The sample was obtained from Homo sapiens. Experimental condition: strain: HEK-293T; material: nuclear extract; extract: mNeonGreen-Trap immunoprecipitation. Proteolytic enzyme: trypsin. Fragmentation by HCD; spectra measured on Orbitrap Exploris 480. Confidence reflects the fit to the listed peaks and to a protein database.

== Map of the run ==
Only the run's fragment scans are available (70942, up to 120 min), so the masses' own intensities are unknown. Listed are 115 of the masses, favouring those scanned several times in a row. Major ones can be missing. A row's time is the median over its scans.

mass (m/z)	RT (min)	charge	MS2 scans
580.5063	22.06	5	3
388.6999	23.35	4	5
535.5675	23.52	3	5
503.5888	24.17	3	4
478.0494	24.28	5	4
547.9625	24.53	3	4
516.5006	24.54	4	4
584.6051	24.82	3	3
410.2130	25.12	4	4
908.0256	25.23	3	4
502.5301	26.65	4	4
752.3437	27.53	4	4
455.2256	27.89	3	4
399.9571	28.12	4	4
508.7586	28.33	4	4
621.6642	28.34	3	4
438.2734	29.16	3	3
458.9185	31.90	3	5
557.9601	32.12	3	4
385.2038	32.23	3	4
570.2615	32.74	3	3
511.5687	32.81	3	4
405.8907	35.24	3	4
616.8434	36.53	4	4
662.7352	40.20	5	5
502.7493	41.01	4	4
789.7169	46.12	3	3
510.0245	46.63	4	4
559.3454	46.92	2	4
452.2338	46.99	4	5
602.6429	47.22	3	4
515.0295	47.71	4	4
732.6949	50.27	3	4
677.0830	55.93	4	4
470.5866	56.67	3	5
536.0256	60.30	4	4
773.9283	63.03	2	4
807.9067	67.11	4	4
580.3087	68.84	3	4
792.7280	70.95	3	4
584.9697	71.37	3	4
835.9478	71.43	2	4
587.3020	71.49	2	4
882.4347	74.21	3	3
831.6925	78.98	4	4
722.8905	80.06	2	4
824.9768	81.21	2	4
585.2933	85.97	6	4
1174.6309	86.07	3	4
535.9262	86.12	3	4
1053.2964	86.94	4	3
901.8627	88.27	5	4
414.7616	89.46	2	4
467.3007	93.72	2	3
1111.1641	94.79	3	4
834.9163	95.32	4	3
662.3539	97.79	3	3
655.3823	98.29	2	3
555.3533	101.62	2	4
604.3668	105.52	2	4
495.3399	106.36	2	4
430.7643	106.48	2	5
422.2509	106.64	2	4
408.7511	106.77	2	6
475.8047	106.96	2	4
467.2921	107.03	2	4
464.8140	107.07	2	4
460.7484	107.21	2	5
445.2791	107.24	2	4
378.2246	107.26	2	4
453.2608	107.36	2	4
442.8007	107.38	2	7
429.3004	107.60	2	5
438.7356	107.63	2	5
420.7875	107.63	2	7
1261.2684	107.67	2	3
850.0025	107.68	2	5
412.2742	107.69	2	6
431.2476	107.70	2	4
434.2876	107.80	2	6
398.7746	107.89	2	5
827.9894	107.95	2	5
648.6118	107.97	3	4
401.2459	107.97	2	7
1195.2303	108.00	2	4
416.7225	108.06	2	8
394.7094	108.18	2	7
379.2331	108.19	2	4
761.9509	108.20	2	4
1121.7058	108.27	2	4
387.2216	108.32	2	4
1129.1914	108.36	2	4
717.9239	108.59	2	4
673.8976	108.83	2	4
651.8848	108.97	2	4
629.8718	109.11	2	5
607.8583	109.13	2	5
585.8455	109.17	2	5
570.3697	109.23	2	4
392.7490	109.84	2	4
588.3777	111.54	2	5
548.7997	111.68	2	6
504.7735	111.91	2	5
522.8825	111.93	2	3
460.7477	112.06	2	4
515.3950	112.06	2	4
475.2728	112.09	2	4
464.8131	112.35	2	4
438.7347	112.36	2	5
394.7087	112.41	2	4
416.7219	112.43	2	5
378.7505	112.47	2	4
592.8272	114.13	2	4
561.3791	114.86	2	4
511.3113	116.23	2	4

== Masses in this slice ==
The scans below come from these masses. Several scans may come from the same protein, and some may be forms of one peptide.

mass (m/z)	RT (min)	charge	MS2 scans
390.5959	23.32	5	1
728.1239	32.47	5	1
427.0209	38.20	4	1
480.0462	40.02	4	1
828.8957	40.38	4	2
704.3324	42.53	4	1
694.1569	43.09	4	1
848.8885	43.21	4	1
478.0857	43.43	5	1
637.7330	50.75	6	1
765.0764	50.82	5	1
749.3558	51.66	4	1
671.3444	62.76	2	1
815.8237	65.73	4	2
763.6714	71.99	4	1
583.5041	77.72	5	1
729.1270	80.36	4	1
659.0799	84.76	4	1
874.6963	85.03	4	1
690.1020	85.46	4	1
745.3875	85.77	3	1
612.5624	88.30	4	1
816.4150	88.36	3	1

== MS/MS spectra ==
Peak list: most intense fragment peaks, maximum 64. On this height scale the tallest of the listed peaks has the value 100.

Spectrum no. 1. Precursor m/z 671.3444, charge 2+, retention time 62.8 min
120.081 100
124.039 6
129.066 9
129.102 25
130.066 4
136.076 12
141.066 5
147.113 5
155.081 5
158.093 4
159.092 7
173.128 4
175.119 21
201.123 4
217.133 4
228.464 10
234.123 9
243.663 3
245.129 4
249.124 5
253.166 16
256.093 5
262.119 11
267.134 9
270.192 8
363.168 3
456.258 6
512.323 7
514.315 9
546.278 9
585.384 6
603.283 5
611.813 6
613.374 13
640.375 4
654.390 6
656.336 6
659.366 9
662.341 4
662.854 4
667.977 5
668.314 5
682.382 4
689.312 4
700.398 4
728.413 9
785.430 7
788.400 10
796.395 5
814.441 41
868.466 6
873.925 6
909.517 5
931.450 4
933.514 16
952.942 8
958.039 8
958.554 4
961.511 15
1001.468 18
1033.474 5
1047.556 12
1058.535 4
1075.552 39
Assignments:
ion	m/z
y2 +FT	267.134
b2 +IR	270.192
b4 +EL	512.323
b6 +TS	700.398
b7 +N	814.441
b8 +F	961.511
b9 +N	1075.552
b10^2 +F	611.813
y2-18	249.124
y3-18	363.168
b2-17	253.166
b6-18	682.382
b9-17	1058.535
a8	933.514
a9	1047.556
p-18^2	662.341
int NF-28	234.123
int NF	262.119
imm F	120.081
Suggested sequence: IRELTSNFNFT
Confidence: 0.99
Other contenders: none in contention

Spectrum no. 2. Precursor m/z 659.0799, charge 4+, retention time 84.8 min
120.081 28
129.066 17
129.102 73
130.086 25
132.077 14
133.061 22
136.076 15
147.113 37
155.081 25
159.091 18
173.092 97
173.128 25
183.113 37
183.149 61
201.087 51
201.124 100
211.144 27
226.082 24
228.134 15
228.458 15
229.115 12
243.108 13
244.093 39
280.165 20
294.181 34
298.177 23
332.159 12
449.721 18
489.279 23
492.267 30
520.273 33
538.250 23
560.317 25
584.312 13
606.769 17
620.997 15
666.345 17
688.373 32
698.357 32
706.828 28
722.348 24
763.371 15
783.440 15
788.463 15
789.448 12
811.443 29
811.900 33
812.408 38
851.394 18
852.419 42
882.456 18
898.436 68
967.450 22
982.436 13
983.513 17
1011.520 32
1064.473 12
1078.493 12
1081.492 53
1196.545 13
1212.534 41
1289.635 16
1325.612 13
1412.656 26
Assignments:
ion	m/z
y1 +K	147.113
y2 +F	294.181
y4 +DE	538.250
y5 +K	666.345
y6 +W	852.419
y7 +D	967.450
y8 +N	1081.492
y9 +M	1212.534
y9^2	606.769
y10 +L	1325.612
y11 +S	1412.656
y11^2	706.828
y12^2 +L	763.371
y13^2 +P	811.900
b2 +AE	201.087
b8	898.436
b8^2	449.721
b9 +I	1011.520
y1-18	129.102
y1-17	130.086
y8-17	1064.473
a2	173.092
int LS-28	173.128
int LS-18	183.113
int IP-28	183.149
int LS	201.124
int IP	211.144
int EN-18	226.082
int NQ	243.108
int EN	244.093
int PLS-18	280.165
int PLS	298.177
imm F	120.081
imm W	159.091
y13^2 iso1	812.408
Suggested sequence: AENQALRDIPLSLMNDWKDEFK
Confidence: 0.99
Other contenders: none in contention

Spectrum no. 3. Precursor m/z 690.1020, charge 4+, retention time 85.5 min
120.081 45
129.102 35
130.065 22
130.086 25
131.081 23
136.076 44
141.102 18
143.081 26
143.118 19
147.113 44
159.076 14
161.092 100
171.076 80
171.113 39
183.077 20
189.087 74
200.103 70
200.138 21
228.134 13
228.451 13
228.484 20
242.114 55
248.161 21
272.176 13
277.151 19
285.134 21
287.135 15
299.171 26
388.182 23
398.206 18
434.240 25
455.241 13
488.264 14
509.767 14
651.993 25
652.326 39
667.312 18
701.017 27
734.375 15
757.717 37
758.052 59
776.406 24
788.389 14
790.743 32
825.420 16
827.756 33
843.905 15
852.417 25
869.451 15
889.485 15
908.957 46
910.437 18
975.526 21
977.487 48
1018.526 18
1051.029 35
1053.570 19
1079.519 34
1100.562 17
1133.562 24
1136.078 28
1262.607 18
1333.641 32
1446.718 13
Assignments:
ion	m/z
y1 +K	147.113
y2 +T	248.161
y3 +W	434.240
y6 +ARD	776.406
y7 +L	889.485
y8 +E	1018.526
y8^2	509.767
y9 +D	1133.562
y10 +E	1262.607
y11 +A	1333.641
y12 +I	1446.718
y13^2 +E	788.389
y14^2 +Q	852.417
y15^2 +L	908.957
y16^2 +H	977.487
y16^3	651.993
y17^2 +F	1051.029
y17^3	701.017
y18^2 +V	1100.562
y19^2 +A	1136.078
y19^3	757.717
y20^3 +V	790.743
b2 +TS	189.087
b4 +AQ	388.182
y1-18	129.102
y1-17	130.086
y14-17^2	843.905
b2-18	171.076
b3-18	242.114
a2	161.092
int SA-28	131.081
int VA-28	143.118
int SA	159.076
int VA	171.113
int AQ	200.103
int QV-28	200.138
int QV	228.134
int FH	285.134
int SAQ	287.135
int AQV	299.171
int AVFH	455.241
imm F	120.081
y16^3 iso1	652.326
y19^3 iso1	758.052
Suggested sequence: TSAQVAVFHLQEIAEDELARDWTK
Confidence: 0.99
Other contenders: none in contention

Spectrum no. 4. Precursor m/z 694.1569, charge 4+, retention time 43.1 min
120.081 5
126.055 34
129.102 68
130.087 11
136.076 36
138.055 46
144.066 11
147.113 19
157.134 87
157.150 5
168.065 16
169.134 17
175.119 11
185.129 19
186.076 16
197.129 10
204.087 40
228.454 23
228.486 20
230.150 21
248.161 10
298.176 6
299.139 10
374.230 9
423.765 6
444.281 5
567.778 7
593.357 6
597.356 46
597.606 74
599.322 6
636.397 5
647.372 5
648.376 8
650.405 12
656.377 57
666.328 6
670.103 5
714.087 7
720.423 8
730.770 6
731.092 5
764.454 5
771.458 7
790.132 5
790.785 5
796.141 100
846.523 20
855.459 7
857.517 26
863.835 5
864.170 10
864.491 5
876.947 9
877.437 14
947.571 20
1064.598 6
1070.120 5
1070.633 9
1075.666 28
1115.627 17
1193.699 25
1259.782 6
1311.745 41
Assignments: no ion series assigned
Suggested sequence: not identified

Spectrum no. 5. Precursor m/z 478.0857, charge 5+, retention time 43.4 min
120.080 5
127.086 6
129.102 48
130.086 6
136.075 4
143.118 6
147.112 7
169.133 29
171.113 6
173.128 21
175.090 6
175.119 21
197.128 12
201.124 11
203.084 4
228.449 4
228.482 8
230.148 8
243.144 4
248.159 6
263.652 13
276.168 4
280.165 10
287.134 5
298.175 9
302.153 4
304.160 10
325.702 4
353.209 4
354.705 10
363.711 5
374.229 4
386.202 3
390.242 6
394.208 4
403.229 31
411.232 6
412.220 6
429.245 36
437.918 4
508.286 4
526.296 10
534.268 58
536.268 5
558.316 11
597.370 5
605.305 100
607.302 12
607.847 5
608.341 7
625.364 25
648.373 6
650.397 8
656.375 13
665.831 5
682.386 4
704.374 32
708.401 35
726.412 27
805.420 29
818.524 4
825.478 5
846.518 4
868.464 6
Assignments:
ion	m/z
y1 +K	147.112
y2 +T	248.159
y10^2	558.316
y11^2 +V	607.847
y12^2 +P	656.375
y12^3	437.918
b2 +PV	197.128
b3 +T	298.175
b5^2 +RP	276.168
b6 +V	650.397
b6^2	325.702
b7^2 +P	374.229
b8 +V	846.518
b18^3	648.373
y1-18	129.102
y1-17	130.086
y2-18	230.148
b3-18	280.165
a2	169.133
a8	818.524
Suggested sequence: PVTRPVPVTKPVTVSRPMPVTK
Confidence: 0.99
Other contenders: none in contention

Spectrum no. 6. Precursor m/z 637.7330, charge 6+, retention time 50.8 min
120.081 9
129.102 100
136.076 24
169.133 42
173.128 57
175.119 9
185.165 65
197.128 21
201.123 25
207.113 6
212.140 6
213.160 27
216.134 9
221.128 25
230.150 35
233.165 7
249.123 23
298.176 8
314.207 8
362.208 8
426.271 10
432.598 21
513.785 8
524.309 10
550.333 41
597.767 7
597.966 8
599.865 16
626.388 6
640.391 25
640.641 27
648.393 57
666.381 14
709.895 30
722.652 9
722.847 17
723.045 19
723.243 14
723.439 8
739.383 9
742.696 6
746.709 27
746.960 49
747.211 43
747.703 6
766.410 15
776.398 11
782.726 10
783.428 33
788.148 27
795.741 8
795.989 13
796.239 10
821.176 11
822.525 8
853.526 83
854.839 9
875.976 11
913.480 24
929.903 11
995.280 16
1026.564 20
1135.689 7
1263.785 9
Assignments:
ion	m/z
y1 +R	175.119
y10^2	550.333
y11^2 +V	599.865
y12^2 +P	648.393
y12^3	432.598
y18^3	640.391
y22^3	788.148
y23^3 +V	821.176
y24^3 +P	853.526
y26^3 +TK	929.903
y28^3 +PV	995.280
b2 +LV	213.160
b3 +T	314.207
a2	185.165
int PVT	298.176
int VTKP	426.271
Suggested sequence: LVTVTKPVPVTKPVTVSRPIVVSKPVTVSRPIAISR
Confidence: 0.90
Other contenders: none in contention
Likely co-fragmented peptide: TFLFSATMTKK, 2+, precursor 637.84. Ions: b2 249.123, b3 362.208, y7 766.410, y8 913.480, y9 1026.564

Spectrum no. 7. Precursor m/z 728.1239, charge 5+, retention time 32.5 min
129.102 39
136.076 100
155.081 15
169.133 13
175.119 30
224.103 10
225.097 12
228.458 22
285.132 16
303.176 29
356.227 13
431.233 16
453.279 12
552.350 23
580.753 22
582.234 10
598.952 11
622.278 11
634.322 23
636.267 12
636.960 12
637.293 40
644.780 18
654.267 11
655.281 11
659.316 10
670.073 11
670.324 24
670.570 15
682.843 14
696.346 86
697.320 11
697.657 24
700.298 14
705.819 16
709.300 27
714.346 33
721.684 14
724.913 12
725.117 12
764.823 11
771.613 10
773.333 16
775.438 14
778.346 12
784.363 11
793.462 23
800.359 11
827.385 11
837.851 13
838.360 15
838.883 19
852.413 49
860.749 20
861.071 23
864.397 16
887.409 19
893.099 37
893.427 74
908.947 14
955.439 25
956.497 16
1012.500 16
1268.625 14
Assignments:
ion	m/z
y1 +R	175.119
y10^2	580.753
y11^2 +Q	644.780
y12^2 +E	709.300
y13^2 +Q	773.333
y14^2 +E	837.851
b2 +HF	285.132
b12^2	800.359
y11-17^2	636.267
y12-18^2	700.298
y13-17^2	764.823
imm Y	136.076
Suggested sequence: HFYTFTNEHHRETYVEQEQGENANDRNDR
Confidence: 0.90
Other contenders: none in contention

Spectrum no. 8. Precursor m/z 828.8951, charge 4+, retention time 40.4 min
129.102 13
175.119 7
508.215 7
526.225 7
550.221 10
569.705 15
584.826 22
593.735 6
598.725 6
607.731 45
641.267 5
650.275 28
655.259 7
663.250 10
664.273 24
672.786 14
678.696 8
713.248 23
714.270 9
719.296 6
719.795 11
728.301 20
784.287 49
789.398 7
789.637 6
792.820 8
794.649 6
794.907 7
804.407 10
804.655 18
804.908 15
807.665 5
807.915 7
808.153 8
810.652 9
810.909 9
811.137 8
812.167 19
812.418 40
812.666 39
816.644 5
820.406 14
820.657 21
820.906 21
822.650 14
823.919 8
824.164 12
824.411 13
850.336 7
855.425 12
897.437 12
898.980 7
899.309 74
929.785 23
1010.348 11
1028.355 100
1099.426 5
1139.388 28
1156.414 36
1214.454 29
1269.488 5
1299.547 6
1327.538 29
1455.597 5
Assignments:
ion	m/z
y1 +R	175.119
y11^2	584.826
y16^2	855.425
y25^3	897.437
y26^3 +P	929.785
b5	526.225
b5-18	508.215
Suggested sequence: SEHTAPPPEEPTDKSPEAEDPLGVERTPSGR
Confidence: 0.60
Other contenders: none in contention

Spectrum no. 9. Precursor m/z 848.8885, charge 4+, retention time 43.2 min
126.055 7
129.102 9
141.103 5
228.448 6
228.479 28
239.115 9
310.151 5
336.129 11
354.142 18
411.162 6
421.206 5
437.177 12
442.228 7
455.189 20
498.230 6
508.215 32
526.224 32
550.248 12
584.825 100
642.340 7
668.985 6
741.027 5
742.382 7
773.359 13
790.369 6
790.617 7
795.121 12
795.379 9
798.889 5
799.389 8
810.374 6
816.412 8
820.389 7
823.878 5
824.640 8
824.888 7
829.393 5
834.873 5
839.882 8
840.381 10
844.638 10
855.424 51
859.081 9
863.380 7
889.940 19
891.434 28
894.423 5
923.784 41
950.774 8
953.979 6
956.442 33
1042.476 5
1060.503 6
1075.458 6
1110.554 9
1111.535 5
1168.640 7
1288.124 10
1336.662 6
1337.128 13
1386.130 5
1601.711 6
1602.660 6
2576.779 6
Assignments:
ion	m/z
y11	1168.640
y11^2	584.825
y12^2 +D	642.340
y14^2 +AE	742.382
y16^2 +PE	855.424
y18^3 +KS[+79.9663]	668.985
y19^2 +D	1060.503
y21^3 +PT	773.359
y26^3	956.442
b3 +SEH	354.142
b4 +T	455.189
b5 +A	526.224
b10	1075.458
y17-98^2	889.940
y18-98^2	953.979
y21-98^2	1110.554
y24-98^2	1288.124
y25-98^2	1336.662
b3-18	336.129
b4-18	437.177
b5-18	508.215
a5	498.230
p-17^4	844.638
int HT	239.115
int HTA	310.151
int PPPE	421.206
int PTDK	442.228
int PPPEE	550.248
Suggested sequence: SEHTAPPPEEPTDKS[+79.9663]PEAEDPLGVERTPSGR
Confidence: 0.90
Other contenders: none in contention

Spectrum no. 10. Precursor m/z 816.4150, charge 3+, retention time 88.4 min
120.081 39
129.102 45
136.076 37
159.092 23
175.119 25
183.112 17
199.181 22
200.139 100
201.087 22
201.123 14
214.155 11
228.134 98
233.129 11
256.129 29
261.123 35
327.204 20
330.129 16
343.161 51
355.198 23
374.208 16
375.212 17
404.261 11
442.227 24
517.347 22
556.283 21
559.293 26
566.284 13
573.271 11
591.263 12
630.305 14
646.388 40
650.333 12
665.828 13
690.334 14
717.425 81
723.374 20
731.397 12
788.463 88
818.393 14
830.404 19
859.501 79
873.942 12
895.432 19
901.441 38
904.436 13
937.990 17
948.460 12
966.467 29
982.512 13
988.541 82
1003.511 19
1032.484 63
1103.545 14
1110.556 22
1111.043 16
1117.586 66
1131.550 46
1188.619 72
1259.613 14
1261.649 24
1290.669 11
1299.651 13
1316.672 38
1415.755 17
Assignments:
ion	m/z
y3 +TRK	404.261
y4 +I	517.347
y5 +E	646.388
y6 +A	717.425
y7 +A	788.463
y8 +A	859.501
y9 +E	988.541
y10 +E	1117.586
y10^2	559.293
y11 +A	1188.619
y12 +Q	1316.672
y13 +V	1415.755
y16^2 +EAM	873.942
y17^2 +K	937.990
y18^2 +M	1003.511
y20^2 +DV	1110.556
b2 +NL	228.134
b3 +D	343.161
b4 +V	442.227
b5 +M	573.271
b7 +KE	830.404
b8 +A	901.441
b9 +M	1032.484
b10 +V	1131.550
b10^2	566.284
b11 +Q	1259.613
b11^2	630.305
b12^2 +A	665.828
y1-18	129.102
y12-17	1299.651
y12-17^2	650.333
a2	200.139
int EA	201.087
int AEE	330.129
Suggested sequence: NLDVMKEAMVQAEEAAAEITRK
Confidence: 0.99
Other contenders: none in contention

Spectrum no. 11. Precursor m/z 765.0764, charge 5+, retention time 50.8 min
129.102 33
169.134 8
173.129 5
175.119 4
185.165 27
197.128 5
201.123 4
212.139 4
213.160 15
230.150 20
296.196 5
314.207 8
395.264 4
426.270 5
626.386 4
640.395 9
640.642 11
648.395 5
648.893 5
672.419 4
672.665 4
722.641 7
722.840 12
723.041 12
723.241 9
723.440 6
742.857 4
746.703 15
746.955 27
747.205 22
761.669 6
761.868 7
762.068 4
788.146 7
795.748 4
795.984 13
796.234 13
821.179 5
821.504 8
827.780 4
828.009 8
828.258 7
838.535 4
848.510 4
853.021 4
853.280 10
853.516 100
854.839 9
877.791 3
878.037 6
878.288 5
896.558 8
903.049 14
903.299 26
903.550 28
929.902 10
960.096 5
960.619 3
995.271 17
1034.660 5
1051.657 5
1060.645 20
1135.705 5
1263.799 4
The same neutral mass as scan 6, in a different charge state and at about the same time. The peaks in common include that scan's y1, y12^2, y18^3, y22^3, y23^3, y24^3, y26^3 and y28^3.
Assignments:
ion	m/z
y1 +R	175.119
y12^2	648.395
y18^2	960.096
y18^3	640.395
y22^3	788.146
y23^3 +V	821.179
y24^3 +P	853.516
y26^3 +TK	929.902
y28^3 +PV	995.271
y30^3 +PV	1060.645
y34^5	722.641
b2 +LV	213.160
b3 +T	314.207
b8	838.535
b10 +PV	1034.660
b11 +T	1135.705
b12 +K	1263.799
y14-18^2	746.955
y17-17^2	903.049
b3-18	296.196
b4-18	395.264
b8-17	821.504
b13-17^2	672.419
a2	185.165
p-17^5	761.669
int PV-28	169.134
int VT-28	173.129
int PV	197.128
int VT	201.123
int TK-18	212.139
int TK	230.150
int VTKP	426.270
y12^2 iso1	648.893
y34^5 iso1	722.840
y34^5 iso2	723.041
y34^5 iso3	723.241
p-17^5 iso1	761.868
p-17^5 iso2	762.068
y17-17^2 iso1	903.550
Suggested sequence: LVTVTKPVPVTKPVTVSRPIVVSKPVTVSRPIAISR
Confidence: 0.90
Other contenders: none in contention

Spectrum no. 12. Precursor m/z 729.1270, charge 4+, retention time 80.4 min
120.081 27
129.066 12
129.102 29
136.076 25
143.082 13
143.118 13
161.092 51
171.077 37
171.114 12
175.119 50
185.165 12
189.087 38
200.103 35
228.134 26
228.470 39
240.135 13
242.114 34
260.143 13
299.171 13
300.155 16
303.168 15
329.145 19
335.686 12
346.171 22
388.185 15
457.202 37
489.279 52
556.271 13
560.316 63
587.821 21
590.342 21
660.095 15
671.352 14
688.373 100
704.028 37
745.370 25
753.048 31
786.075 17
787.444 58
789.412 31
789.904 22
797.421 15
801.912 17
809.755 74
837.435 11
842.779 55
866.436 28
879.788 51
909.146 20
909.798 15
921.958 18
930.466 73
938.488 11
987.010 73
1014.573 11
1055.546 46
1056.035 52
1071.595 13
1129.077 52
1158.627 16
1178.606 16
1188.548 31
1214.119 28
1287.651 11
Relative to scan 3, this peptide measures about 156.10 Da heavier. Recurring here: that scan's b2 and b4. Moved by the same mass, divided by the ion's charge: that scan's y3 to 590.342 (y4 here), y8^2 to 587.821 (y9^2 here), y13^2 to 866.436 (y14^2 here), y14^2 to 930.466 (y15^2 here), y15^2 to 987.010 (y16^2 here).
Assignments:
ion	m/z
y1 +R	175.119
y4 +WTK	590.342
y9^2	587.821
y12^2 +AED	745.370
y13^2 +I	801.912
y14^2 +E	866.436
y15^2 +Q	930.466
y16^2 +L	987.010
y17^2 +H	1055.546
y17^3	704.028
y18^2 +F	1129.077
y18^3	753.048
y19^2 +V	1178.606
y19^3	786.075
y20^2 +A	1214.119
y20^3	809.755
y21^3 +V	842.779
y23^3 +AQ	909.146
b2 +TS	189.087
b4 +AQ	388.185
y15-17^2	921.958
b2-18	171.077
b3-18	242.114
a2	161.092
int VA-28	143.118
int VA	171.114
int AQ	200.103
int QV	228.134
int AQV	299.171
imm F	120.081
Suggested sequence: TSAQVAVFHLQEIAEDELARDWTKR
Confidence: 0.99
Other contenders: none in contention

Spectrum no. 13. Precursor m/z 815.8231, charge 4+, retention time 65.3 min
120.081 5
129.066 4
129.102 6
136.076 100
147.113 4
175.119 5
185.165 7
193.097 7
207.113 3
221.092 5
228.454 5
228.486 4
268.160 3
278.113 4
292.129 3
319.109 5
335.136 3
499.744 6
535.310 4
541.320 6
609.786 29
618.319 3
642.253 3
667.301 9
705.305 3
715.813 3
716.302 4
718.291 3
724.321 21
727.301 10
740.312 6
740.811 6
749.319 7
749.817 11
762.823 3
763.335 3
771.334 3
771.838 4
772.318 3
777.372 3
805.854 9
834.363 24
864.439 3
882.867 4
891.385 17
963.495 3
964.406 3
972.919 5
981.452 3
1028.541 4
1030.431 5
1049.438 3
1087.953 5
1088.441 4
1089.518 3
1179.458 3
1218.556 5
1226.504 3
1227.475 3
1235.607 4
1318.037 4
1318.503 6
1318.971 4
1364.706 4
Assignments: no ion series assigned
Suggested sequence: no confident match

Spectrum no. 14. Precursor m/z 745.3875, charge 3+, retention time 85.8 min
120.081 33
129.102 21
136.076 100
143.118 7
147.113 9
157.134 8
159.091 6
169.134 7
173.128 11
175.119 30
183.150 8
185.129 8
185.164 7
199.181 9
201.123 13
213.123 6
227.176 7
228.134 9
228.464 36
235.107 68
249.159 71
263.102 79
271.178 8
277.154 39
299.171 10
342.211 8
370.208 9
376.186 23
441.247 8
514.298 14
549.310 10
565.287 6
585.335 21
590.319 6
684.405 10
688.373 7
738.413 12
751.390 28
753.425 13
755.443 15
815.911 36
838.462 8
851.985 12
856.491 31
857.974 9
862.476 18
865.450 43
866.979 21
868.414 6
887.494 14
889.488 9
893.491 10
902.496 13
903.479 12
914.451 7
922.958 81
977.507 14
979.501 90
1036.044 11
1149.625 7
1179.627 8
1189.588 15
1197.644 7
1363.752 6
Assignments:
ion	m/z
y1 +R	175.119
y4 +LFN	549.310
y7 +AIE	862.476
y8 +D	977.507
y10 +PD	1189.588
y13^2 +GVR	751.390
y14^2 +E	815.911
y15^2 +V	865.450
y16^2 +D	922.958
y17^2 +I	979.501
y18^2 +L	1036.044
b2 +YL	277.154
y16-17^2	914.451
a2	249.159
int AI-28	157.134
int AI	185.129
int LI-28	199.181
int LI	227.176
imm F	120.081
imm Y	136.076
Suggested sequence: YLIDVEGVRPDDAIELFNR
Confidence: 0.99
Other contenders: none in contention

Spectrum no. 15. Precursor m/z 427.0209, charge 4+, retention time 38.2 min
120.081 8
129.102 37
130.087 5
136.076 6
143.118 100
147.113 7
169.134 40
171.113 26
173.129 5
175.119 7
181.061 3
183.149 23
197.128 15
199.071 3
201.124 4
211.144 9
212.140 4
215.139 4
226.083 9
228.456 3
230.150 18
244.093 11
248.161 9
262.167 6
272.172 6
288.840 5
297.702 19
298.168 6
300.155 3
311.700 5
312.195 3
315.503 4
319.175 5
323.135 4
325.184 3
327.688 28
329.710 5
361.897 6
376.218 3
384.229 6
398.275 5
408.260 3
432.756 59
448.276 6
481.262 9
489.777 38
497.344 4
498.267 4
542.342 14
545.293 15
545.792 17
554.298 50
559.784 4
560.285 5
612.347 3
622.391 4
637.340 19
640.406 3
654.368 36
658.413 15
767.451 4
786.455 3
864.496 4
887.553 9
Assignments:
ion	m/z
y1 +K	147.113
y2 +T	248.161
y4 +TV	448.276
y6 +PI	658.413
y6^2	329.710
y8 +TK	887.553
y10^2 +PV	542.342
y10^3	361.897
y12^2 +PV	640.406
b2 +PV	197.128
b5^2 +TKP	262.167
b6 +V	622.391
b6^2	311.700
y1-18	129.102
y1-17	130.087
y2-18	230.150
b4-18	408.260
a2	169.134
Suggested sequence: PVTKPVPVTKPITVTK
Confidence: 0.99
Other contenders: none in contention

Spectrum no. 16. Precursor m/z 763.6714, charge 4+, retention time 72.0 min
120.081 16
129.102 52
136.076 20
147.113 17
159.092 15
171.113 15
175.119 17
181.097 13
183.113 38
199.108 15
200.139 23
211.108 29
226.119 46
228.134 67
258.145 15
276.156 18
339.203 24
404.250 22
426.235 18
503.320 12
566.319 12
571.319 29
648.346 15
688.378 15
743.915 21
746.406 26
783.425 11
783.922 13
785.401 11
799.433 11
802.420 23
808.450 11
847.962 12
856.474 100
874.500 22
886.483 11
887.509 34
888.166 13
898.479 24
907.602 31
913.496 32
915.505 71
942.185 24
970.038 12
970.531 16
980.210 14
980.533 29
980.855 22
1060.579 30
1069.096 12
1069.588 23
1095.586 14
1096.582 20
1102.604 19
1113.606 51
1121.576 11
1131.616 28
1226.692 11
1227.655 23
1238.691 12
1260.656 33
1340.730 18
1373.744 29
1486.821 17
Assignments:
ion	m/z
y1 +K	147.113
y2 +E	276.156
y3 +K	404.250
y4 +V	503.320
y6 +NE	746.406
y7 +K	874.500
y8 +W	1060.579
y9 +A	1131.616
y10 +E	1260.656
y11 +L	1373.744
y12 +L	1486.821
y12^2	743.915
y14^2 +PQ	856.474
y14^3	571.319
y15^2 +N	913.496
y16^2 +L	970.038
y18^2 +PT	1069.096
y24^3	942.185
b2 +LN	228.134
b5 +YTR	648.346
b7 +PG	802.420
b8 +L	915.505
b10 +PT	1113.606
b11 +L	1226.692
b12 +N	1340.730
b14^2 +PQ	783.425
y1-18	129.102
y2-18	258.145
y13-17^2	799.433
y14-17^2	847.962
b2-17	211.108
b7-17	785.401
b8-17	898.479
b10-18	1095.586
b10-17	1096.582
b16-18^2	887.509
a2	200.139
int GL	171.113
int PT-18	181.097
int PT	199.108
int PQ	226.119
int PQL	339.203
int PTLN	426.235
imm Y	136.076
imm W	159.092
b14^2 iso1	783.922
y16^2 iso1	970.531
y18^2 iso1	1069.588
Suggested sequence: LNYTRPGLPTLNPQLLEAWKNEVKEK
Confidence: 0.99
Other contenders: none in contention

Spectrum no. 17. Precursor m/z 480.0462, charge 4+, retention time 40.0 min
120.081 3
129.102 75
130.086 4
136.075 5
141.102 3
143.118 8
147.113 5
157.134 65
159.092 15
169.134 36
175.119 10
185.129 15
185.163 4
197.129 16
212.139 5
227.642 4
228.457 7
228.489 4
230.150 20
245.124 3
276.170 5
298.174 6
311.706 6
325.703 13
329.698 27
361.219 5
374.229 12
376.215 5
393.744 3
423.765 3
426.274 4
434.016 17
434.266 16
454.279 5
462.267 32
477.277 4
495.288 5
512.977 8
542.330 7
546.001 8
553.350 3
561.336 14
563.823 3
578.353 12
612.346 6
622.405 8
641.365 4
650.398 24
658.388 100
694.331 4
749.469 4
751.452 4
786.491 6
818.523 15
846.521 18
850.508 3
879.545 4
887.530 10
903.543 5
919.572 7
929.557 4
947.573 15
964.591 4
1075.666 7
Assignments:
ion	m/z
y1 +R	175.119
y3 +VS	361.219
y4 +T	462.267
y5 +V	561.336
y6 +P	658.388
y6^2	329.698
y7^2 +K	393.744
y8 +T	887.530
y10^2 +PV	542.330
y14^3	512.977
y15^3 +V	546.001
y16^3 +P	578.353
y16^4	434.016
b2 +AI	185.129
y2-17	245.124
y6-17	641.365
a2	157.134
int PV-28	169.134
int PV	197.129
int TK-18	212.139
int TK	230.150
int PVT	298.174
int PVTK	426.274
int PVTR	454.279
int PVTRPV	650.398
y16^4 iso1	434.266
Suggested sequence: AIPVTRPVPVTKPVTVSR
Confidence: 0.99
Other contenders: none in contention

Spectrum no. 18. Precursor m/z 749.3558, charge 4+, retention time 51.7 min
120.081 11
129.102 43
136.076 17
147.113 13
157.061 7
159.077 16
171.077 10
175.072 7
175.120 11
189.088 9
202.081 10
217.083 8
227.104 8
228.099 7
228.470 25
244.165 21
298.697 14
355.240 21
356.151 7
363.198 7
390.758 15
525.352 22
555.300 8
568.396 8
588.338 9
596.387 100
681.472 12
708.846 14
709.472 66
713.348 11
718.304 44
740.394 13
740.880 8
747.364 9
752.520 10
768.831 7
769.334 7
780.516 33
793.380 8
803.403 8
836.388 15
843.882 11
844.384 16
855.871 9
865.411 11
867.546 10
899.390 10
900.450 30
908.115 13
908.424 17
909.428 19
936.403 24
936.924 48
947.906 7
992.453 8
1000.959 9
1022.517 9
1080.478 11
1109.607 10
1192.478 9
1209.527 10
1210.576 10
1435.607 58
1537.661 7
Assignments:
ion	m/z
y1 +K	147.113
y2 +P	244.165
y5 +SEK	588.338
y9	1080.478
y10 +E	1209.527
y12 +PE	1435.607
y12^2	718.304
y13^2 +T	768.831
y15^2 +SS	855.871
y16^2 +S	899.390
b5	525.352
b6 +A	596.387
b6^2	298.697
b7 +L	709.472
b7^2	355.240
b8 +A	780.516
b8^2	390.758
b9 +S	867.546
y1-18	129.102
y10-17	1192.478
y17-17^2	947.906
b20-17^2	1000.959
a6	568.396
a8	752.520
int SS-18	157.061
int AS	159.077
int ST-18	171.077
int SS	175.072
int ST	189.088
int NS	202.081
int SE	217.083
int PE	227.104
y13^2 iso1	769.334
Suggested sequence: RLAALALASSENSSSTPEECEEMSEKPK
Confidence: 0.99
Other contenders: none in contention

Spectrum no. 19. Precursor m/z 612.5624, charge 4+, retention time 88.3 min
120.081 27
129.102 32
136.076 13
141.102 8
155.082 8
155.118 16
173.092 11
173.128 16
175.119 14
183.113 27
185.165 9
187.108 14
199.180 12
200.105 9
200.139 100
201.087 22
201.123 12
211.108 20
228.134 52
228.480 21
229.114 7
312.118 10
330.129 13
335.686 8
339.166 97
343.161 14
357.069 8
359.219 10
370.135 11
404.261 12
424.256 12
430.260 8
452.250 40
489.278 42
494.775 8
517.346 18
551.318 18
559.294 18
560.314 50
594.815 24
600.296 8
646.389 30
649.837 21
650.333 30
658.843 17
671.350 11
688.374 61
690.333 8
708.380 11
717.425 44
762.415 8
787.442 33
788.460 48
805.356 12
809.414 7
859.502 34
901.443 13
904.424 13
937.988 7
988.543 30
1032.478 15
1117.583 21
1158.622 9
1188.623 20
Same neutral mass as scan 10, at another charge and at about the same time. Recurring here: scan 10's y6, y7, y8, y9, y10, y10^2, y11 and y17^2.
Assignments:
ion	m/z
y3 +TRK	404.261
y4 +I	517.346
y5 +E	646.389
y6 +A	717.425
y6^2	359.219
y7 +A	788.460
y8 +A	859.502
y9 +E	988.543
y9^2	494.775
y10 +E	1117.583
y10^2	559.294
y11 +A	1188.623
y11^2	594.815
y12^2 +Q	658.843
y13^2 +V	708.380
y15^2 +AM	809.414
y17^2 +KE	937.988
b2 +NL	228.134
b3 +D	343.161
b8	901.443
b9 +M	1032.478
y1-18	129.102
y12-18^2	649.837
y12-17^2	650.333
b2-17	211.108
a2	200.139
int EA-28	173.092
int EA	201.087
int AEE-18	312.118
int AEE	330.129
Suggested sequence: NLDVMKEAMVQAEEAAAEITRK
Confidence: 0.99
Other contenders: none in contention

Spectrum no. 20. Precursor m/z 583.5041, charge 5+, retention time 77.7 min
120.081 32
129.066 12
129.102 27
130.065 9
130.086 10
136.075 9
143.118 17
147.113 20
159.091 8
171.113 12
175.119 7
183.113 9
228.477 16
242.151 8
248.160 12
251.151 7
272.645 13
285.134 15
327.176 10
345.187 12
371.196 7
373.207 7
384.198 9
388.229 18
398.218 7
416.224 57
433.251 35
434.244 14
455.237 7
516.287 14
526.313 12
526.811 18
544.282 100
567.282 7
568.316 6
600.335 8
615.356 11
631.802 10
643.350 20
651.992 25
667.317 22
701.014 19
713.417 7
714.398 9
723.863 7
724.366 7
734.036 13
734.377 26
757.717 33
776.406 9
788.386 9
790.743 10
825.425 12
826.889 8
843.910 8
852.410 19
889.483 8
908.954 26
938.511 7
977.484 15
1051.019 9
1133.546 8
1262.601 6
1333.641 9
Compared with scan 3, this peptide measures about 156.11 Da heavier. Shared peaks include that scan's y14^2, y15^2, y16^2, y16^3, y17^2, y17^3, y19^3 and y20^3. Shifted by that mass: scan 3's b2 to 345.187 (b3 here), b4 to 544.282 (b5 here).
Assignments:
ion	m/z
y1 +K	147.113
y2 +T	248.160
y3 +W	434.244
y6 +ARD	776.406
y7 +L	889.483
y9 +DE	1133.546
y9^2	567.282
y10 +E	1262.601
y10^2	631.802
y11 +A	1333.641
y11^2	667.317
y12^2 +I	723.863
y13^2 +E	788.386
y14^2 +Q	852.410
y15^2 +L	908.954
y16^2 +H	977.484
y16^3	651.992
y17^2 +F	1051.019
y17^3	701.014
y18^3 +V	734.036
y19^3 +A	757.717
y20^3 +V	790.743
b3 +RTS	345.187
b4 +A	416.224
b5 +Q	544.282
b5^2	272.645
b6 +V	643.350
y1-18	129.102
y1-17	130.086
b3-18	327.176
b4-18	398.218
a4	388.229
a5	516.287
a6	615.356
int VA-28	143.118
int VA	171.113
int LQ	242.151
int HL	251.151
int FH	285.134
int AVFH	455.237
imm F	120.081
imm W	159.091
y12^2 iso1	724.366
y18^3 iso1	734.377
Suggested sequence: RTSAQVAVFHLQEIAEDELARDWTK
Confidence: 0.99
Other contenders: none in contention

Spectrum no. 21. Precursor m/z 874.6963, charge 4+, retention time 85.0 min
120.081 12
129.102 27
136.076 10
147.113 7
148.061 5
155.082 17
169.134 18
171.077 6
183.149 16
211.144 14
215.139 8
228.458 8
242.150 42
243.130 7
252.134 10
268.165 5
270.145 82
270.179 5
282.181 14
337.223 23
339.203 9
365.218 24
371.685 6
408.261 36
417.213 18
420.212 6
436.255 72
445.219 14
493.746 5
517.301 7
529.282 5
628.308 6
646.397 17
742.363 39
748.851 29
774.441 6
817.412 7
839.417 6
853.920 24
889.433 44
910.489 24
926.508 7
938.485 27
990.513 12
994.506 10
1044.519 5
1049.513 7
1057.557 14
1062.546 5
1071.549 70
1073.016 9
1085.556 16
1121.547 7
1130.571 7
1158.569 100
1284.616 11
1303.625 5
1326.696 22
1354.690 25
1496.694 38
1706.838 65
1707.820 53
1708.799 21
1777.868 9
Assignments:
ion	m/z
y1 +K	147.113
y4 +LQE	517.301
y6 +EK	774.441
y8 +SE	990.513
y9 +M	1121.547
y10 +Y	1284.616
y12 +PD	1496.694
y12^2	748.851
y14 +PL	1706.838
y14^2	853.920
y15 +A	1777.868
y15^2	889.433
y17^2 +PL	994.506
y19^2 +PG	1071.549
b2 +[+42.0106]-AG	171.077
b3 +V	270.145
b4 +F	417.213
b10	1044.519
b11 +N	1158.569
b13 +PV	1354.690
y1-18	129.102
y19-18^2	1062.546
b3-18	252.134
a3	242.150
a11	1130.571
a13	1326.696
int GP	155.082
int PL-28	183.149
int PL	211.144
int GPL	268.165
int PLA	282.181
int GPLA	339.203
int PGPL	365.218
int PGPLA	436.255
imm F	120.081
imm Y	136.076
Suggested sequence: [+42.0106]-AGVFPYRGPGNPVPGPLAPLPDYMSEEKLQEK
Confidence: 0.99
Other contenders: none in contention

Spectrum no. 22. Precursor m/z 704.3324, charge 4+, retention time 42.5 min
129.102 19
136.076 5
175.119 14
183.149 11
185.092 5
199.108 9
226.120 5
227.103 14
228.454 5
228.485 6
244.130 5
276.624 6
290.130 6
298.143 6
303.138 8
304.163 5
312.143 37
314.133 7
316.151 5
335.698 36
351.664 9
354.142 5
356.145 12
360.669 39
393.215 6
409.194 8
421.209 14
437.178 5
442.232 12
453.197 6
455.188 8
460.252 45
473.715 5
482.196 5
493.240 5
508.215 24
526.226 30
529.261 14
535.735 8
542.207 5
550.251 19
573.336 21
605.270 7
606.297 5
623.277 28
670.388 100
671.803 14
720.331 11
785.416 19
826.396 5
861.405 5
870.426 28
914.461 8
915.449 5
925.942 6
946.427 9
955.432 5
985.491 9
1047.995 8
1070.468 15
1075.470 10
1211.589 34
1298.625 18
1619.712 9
Against scan 9, this peptide measures about 578.22 Da lighter. Shared peaks include that scan's b3, b4, b5 and b10.
Assignments:
ion	m/z
y1 +R	175.119
y2 +E	304.163
y4 +GV	460.252
y5 +L	573.336
y6 +P	670.388
y6^2	335.698
y7 +D	785.416
y7^2	393.215
y8 +E	914.461
y9 +A	985.491
y11 +PE	1211.589
y11^2	606.297
y12 +S	1298.625
y16^2	870.426
y19^2 +PEE	1047.995
b3 +SEH	354.142
b4 +T	455.188
b5 +A	526.226
b6 +P	623.277
b6^2	312.143
b7 +P	720.331
b7^2	360.669
b8^2 +P	409.194
b9 +E	946.427
b9^2	473.715
b10 +E	1075.470
y17-18^2	925.942
b4-18	437.178
b5-18	508.215
b6-18	605.270
b6-18^2	303.138
b7-18^2	351.664
int SP	185.092
int PT	199.108
int PE	227.103
int DK	244.130
int PTD	314.133
int PEE	356.145
int PPPE	421.209
int PTDK	442.232
int PPEE	453.197
int PTDKS	529.261
int PEAED	542.207
int PPPEE	550.251
Suggested sequence: SEHTAPPPEEPTDKSPEAEDPLGVER
Confidence: 0.99
Other contenders: none in contention

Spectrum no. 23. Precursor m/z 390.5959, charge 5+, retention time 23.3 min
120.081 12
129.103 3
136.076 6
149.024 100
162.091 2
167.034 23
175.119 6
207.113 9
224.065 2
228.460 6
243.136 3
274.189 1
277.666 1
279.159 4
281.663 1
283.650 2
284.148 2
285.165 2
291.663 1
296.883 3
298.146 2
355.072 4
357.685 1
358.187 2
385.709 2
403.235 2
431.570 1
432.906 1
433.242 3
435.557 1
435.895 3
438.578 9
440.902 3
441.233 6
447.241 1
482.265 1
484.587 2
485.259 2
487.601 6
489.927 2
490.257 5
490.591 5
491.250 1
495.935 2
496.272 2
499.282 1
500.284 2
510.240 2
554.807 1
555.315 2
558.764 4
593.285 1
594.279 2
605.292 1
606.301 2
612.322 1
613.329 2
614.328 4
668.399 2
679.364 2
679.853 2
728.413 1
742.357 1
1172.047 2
Assignments:
ion	m/z
y1 +R	175.119
y4 +SHR	555.315
y8^2	510.240
y9^2 +P	558.764
b4	485.259
b4^2	243.136
b5^2 +P	291.663
b6 +P	679.364
imm Y	136.076
Suggested sequence: HHLPPPGPPGEDYSHRR
Confidence: 0.90
Other contenders: none in contention

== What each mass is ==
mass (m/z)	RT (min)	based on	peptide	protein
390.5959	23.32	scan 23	HHLPPPGPPGEDYSHRR	DUSP11
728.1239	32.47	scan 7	HFYTFTNEHHRETYVEQEQGENANDRNDR	DIS3
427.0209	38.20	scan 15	PVTKPVPVTKPITVTK	ZNF512B
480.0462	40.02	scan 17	AIPVTRPVPVTKPVTVSR	ZNF512B
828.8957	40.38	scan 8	SEHTAPPPEEPTDKSPEAEDPLGVERTPSGR (uncertain)	ZNF512B, if the peptide is right
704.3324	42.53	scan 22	SEHTAPPPEEPTDKSPEAEDPLGVER	ZNF512B
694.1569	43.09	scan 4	unknown	-
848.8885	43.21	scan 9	SEHTAPPPEEPTDKS[+79.9663]PEAEDPLGVERTPSGR	ZNF512B
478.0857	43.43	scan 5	PVTRPVPVTKPVTVSRPMPVTK	ZNF512B
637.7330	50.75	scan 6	LVTVTKPVPVTKPVTVSRPIVVSKPVTVSRPIAISR	ZNF512B
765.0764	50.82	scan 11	LVTVTKPVPVTKPVTVSRPIVVSKPVTVSRPIAISR	ZNF512B
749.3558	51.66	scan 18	RLAALALASSENSSSTPEECEEMSEKPK	NOP56
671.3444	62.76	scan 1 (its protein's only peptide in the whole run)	IRELTSNFNFT	HOXC10 (rests on one peptide)
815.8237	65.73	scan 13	unknown	-
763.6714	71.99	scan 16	LNYTRPGLPTLNPQLLEAWKNEVKEK	ZNF512B
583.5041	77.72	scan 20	RTSAQVAVFHLQEIAEDELARDWTK	ZNF512B
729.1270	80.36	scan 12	TSAQVAVFHLQEIAEDELARDWTKR	ZNF512B
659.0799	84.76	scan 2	AENQALRDIPLSLMNDWKDEFK	ZNF512B
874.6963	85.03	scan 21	[+42.0106]-AGVFPYRGPGNPVPGPLAPLPDYMSEEKLQEK	PRPF8
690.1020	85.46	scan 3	TSAQVAVFHLQEIAEDELARDWTK	ZNF512B
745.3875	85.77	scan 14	YLIDVEGVRPDDAIELFNR	DUSP11
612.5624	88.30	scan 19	NLDVMKEAMVQAEEAAAEITRK	NOP56
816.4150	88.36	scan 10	NLDVMKEAMVQAEEAAAEITRK	NOP56

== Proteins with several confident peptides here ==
- Scans 2, 3, 5, 6, 9, 11, 12, 15, 16, 17, 20 and 22: 11 peptides of Zinc finger protein 512B (ZNF512B, Q96KM6). These scans cover residues 79-100, 227-250, 265-316, 651-681, 684-709 and 722-747 of its 892 residues. Scan 8 may belong here too.
- Scans 10, 18 and 19: 2 peptides of Nucleolar protein 56 (NOP56, O00567). These scans cover residues 417-438 and 453-480 of its 594 residues.
- Scans 14 and 23: 2 peptides of RNA/RNP complex-1-interacting phosphatase (DUSP11, O75319). These scans cover residues 166-184 and 277-293 of its 330 residues.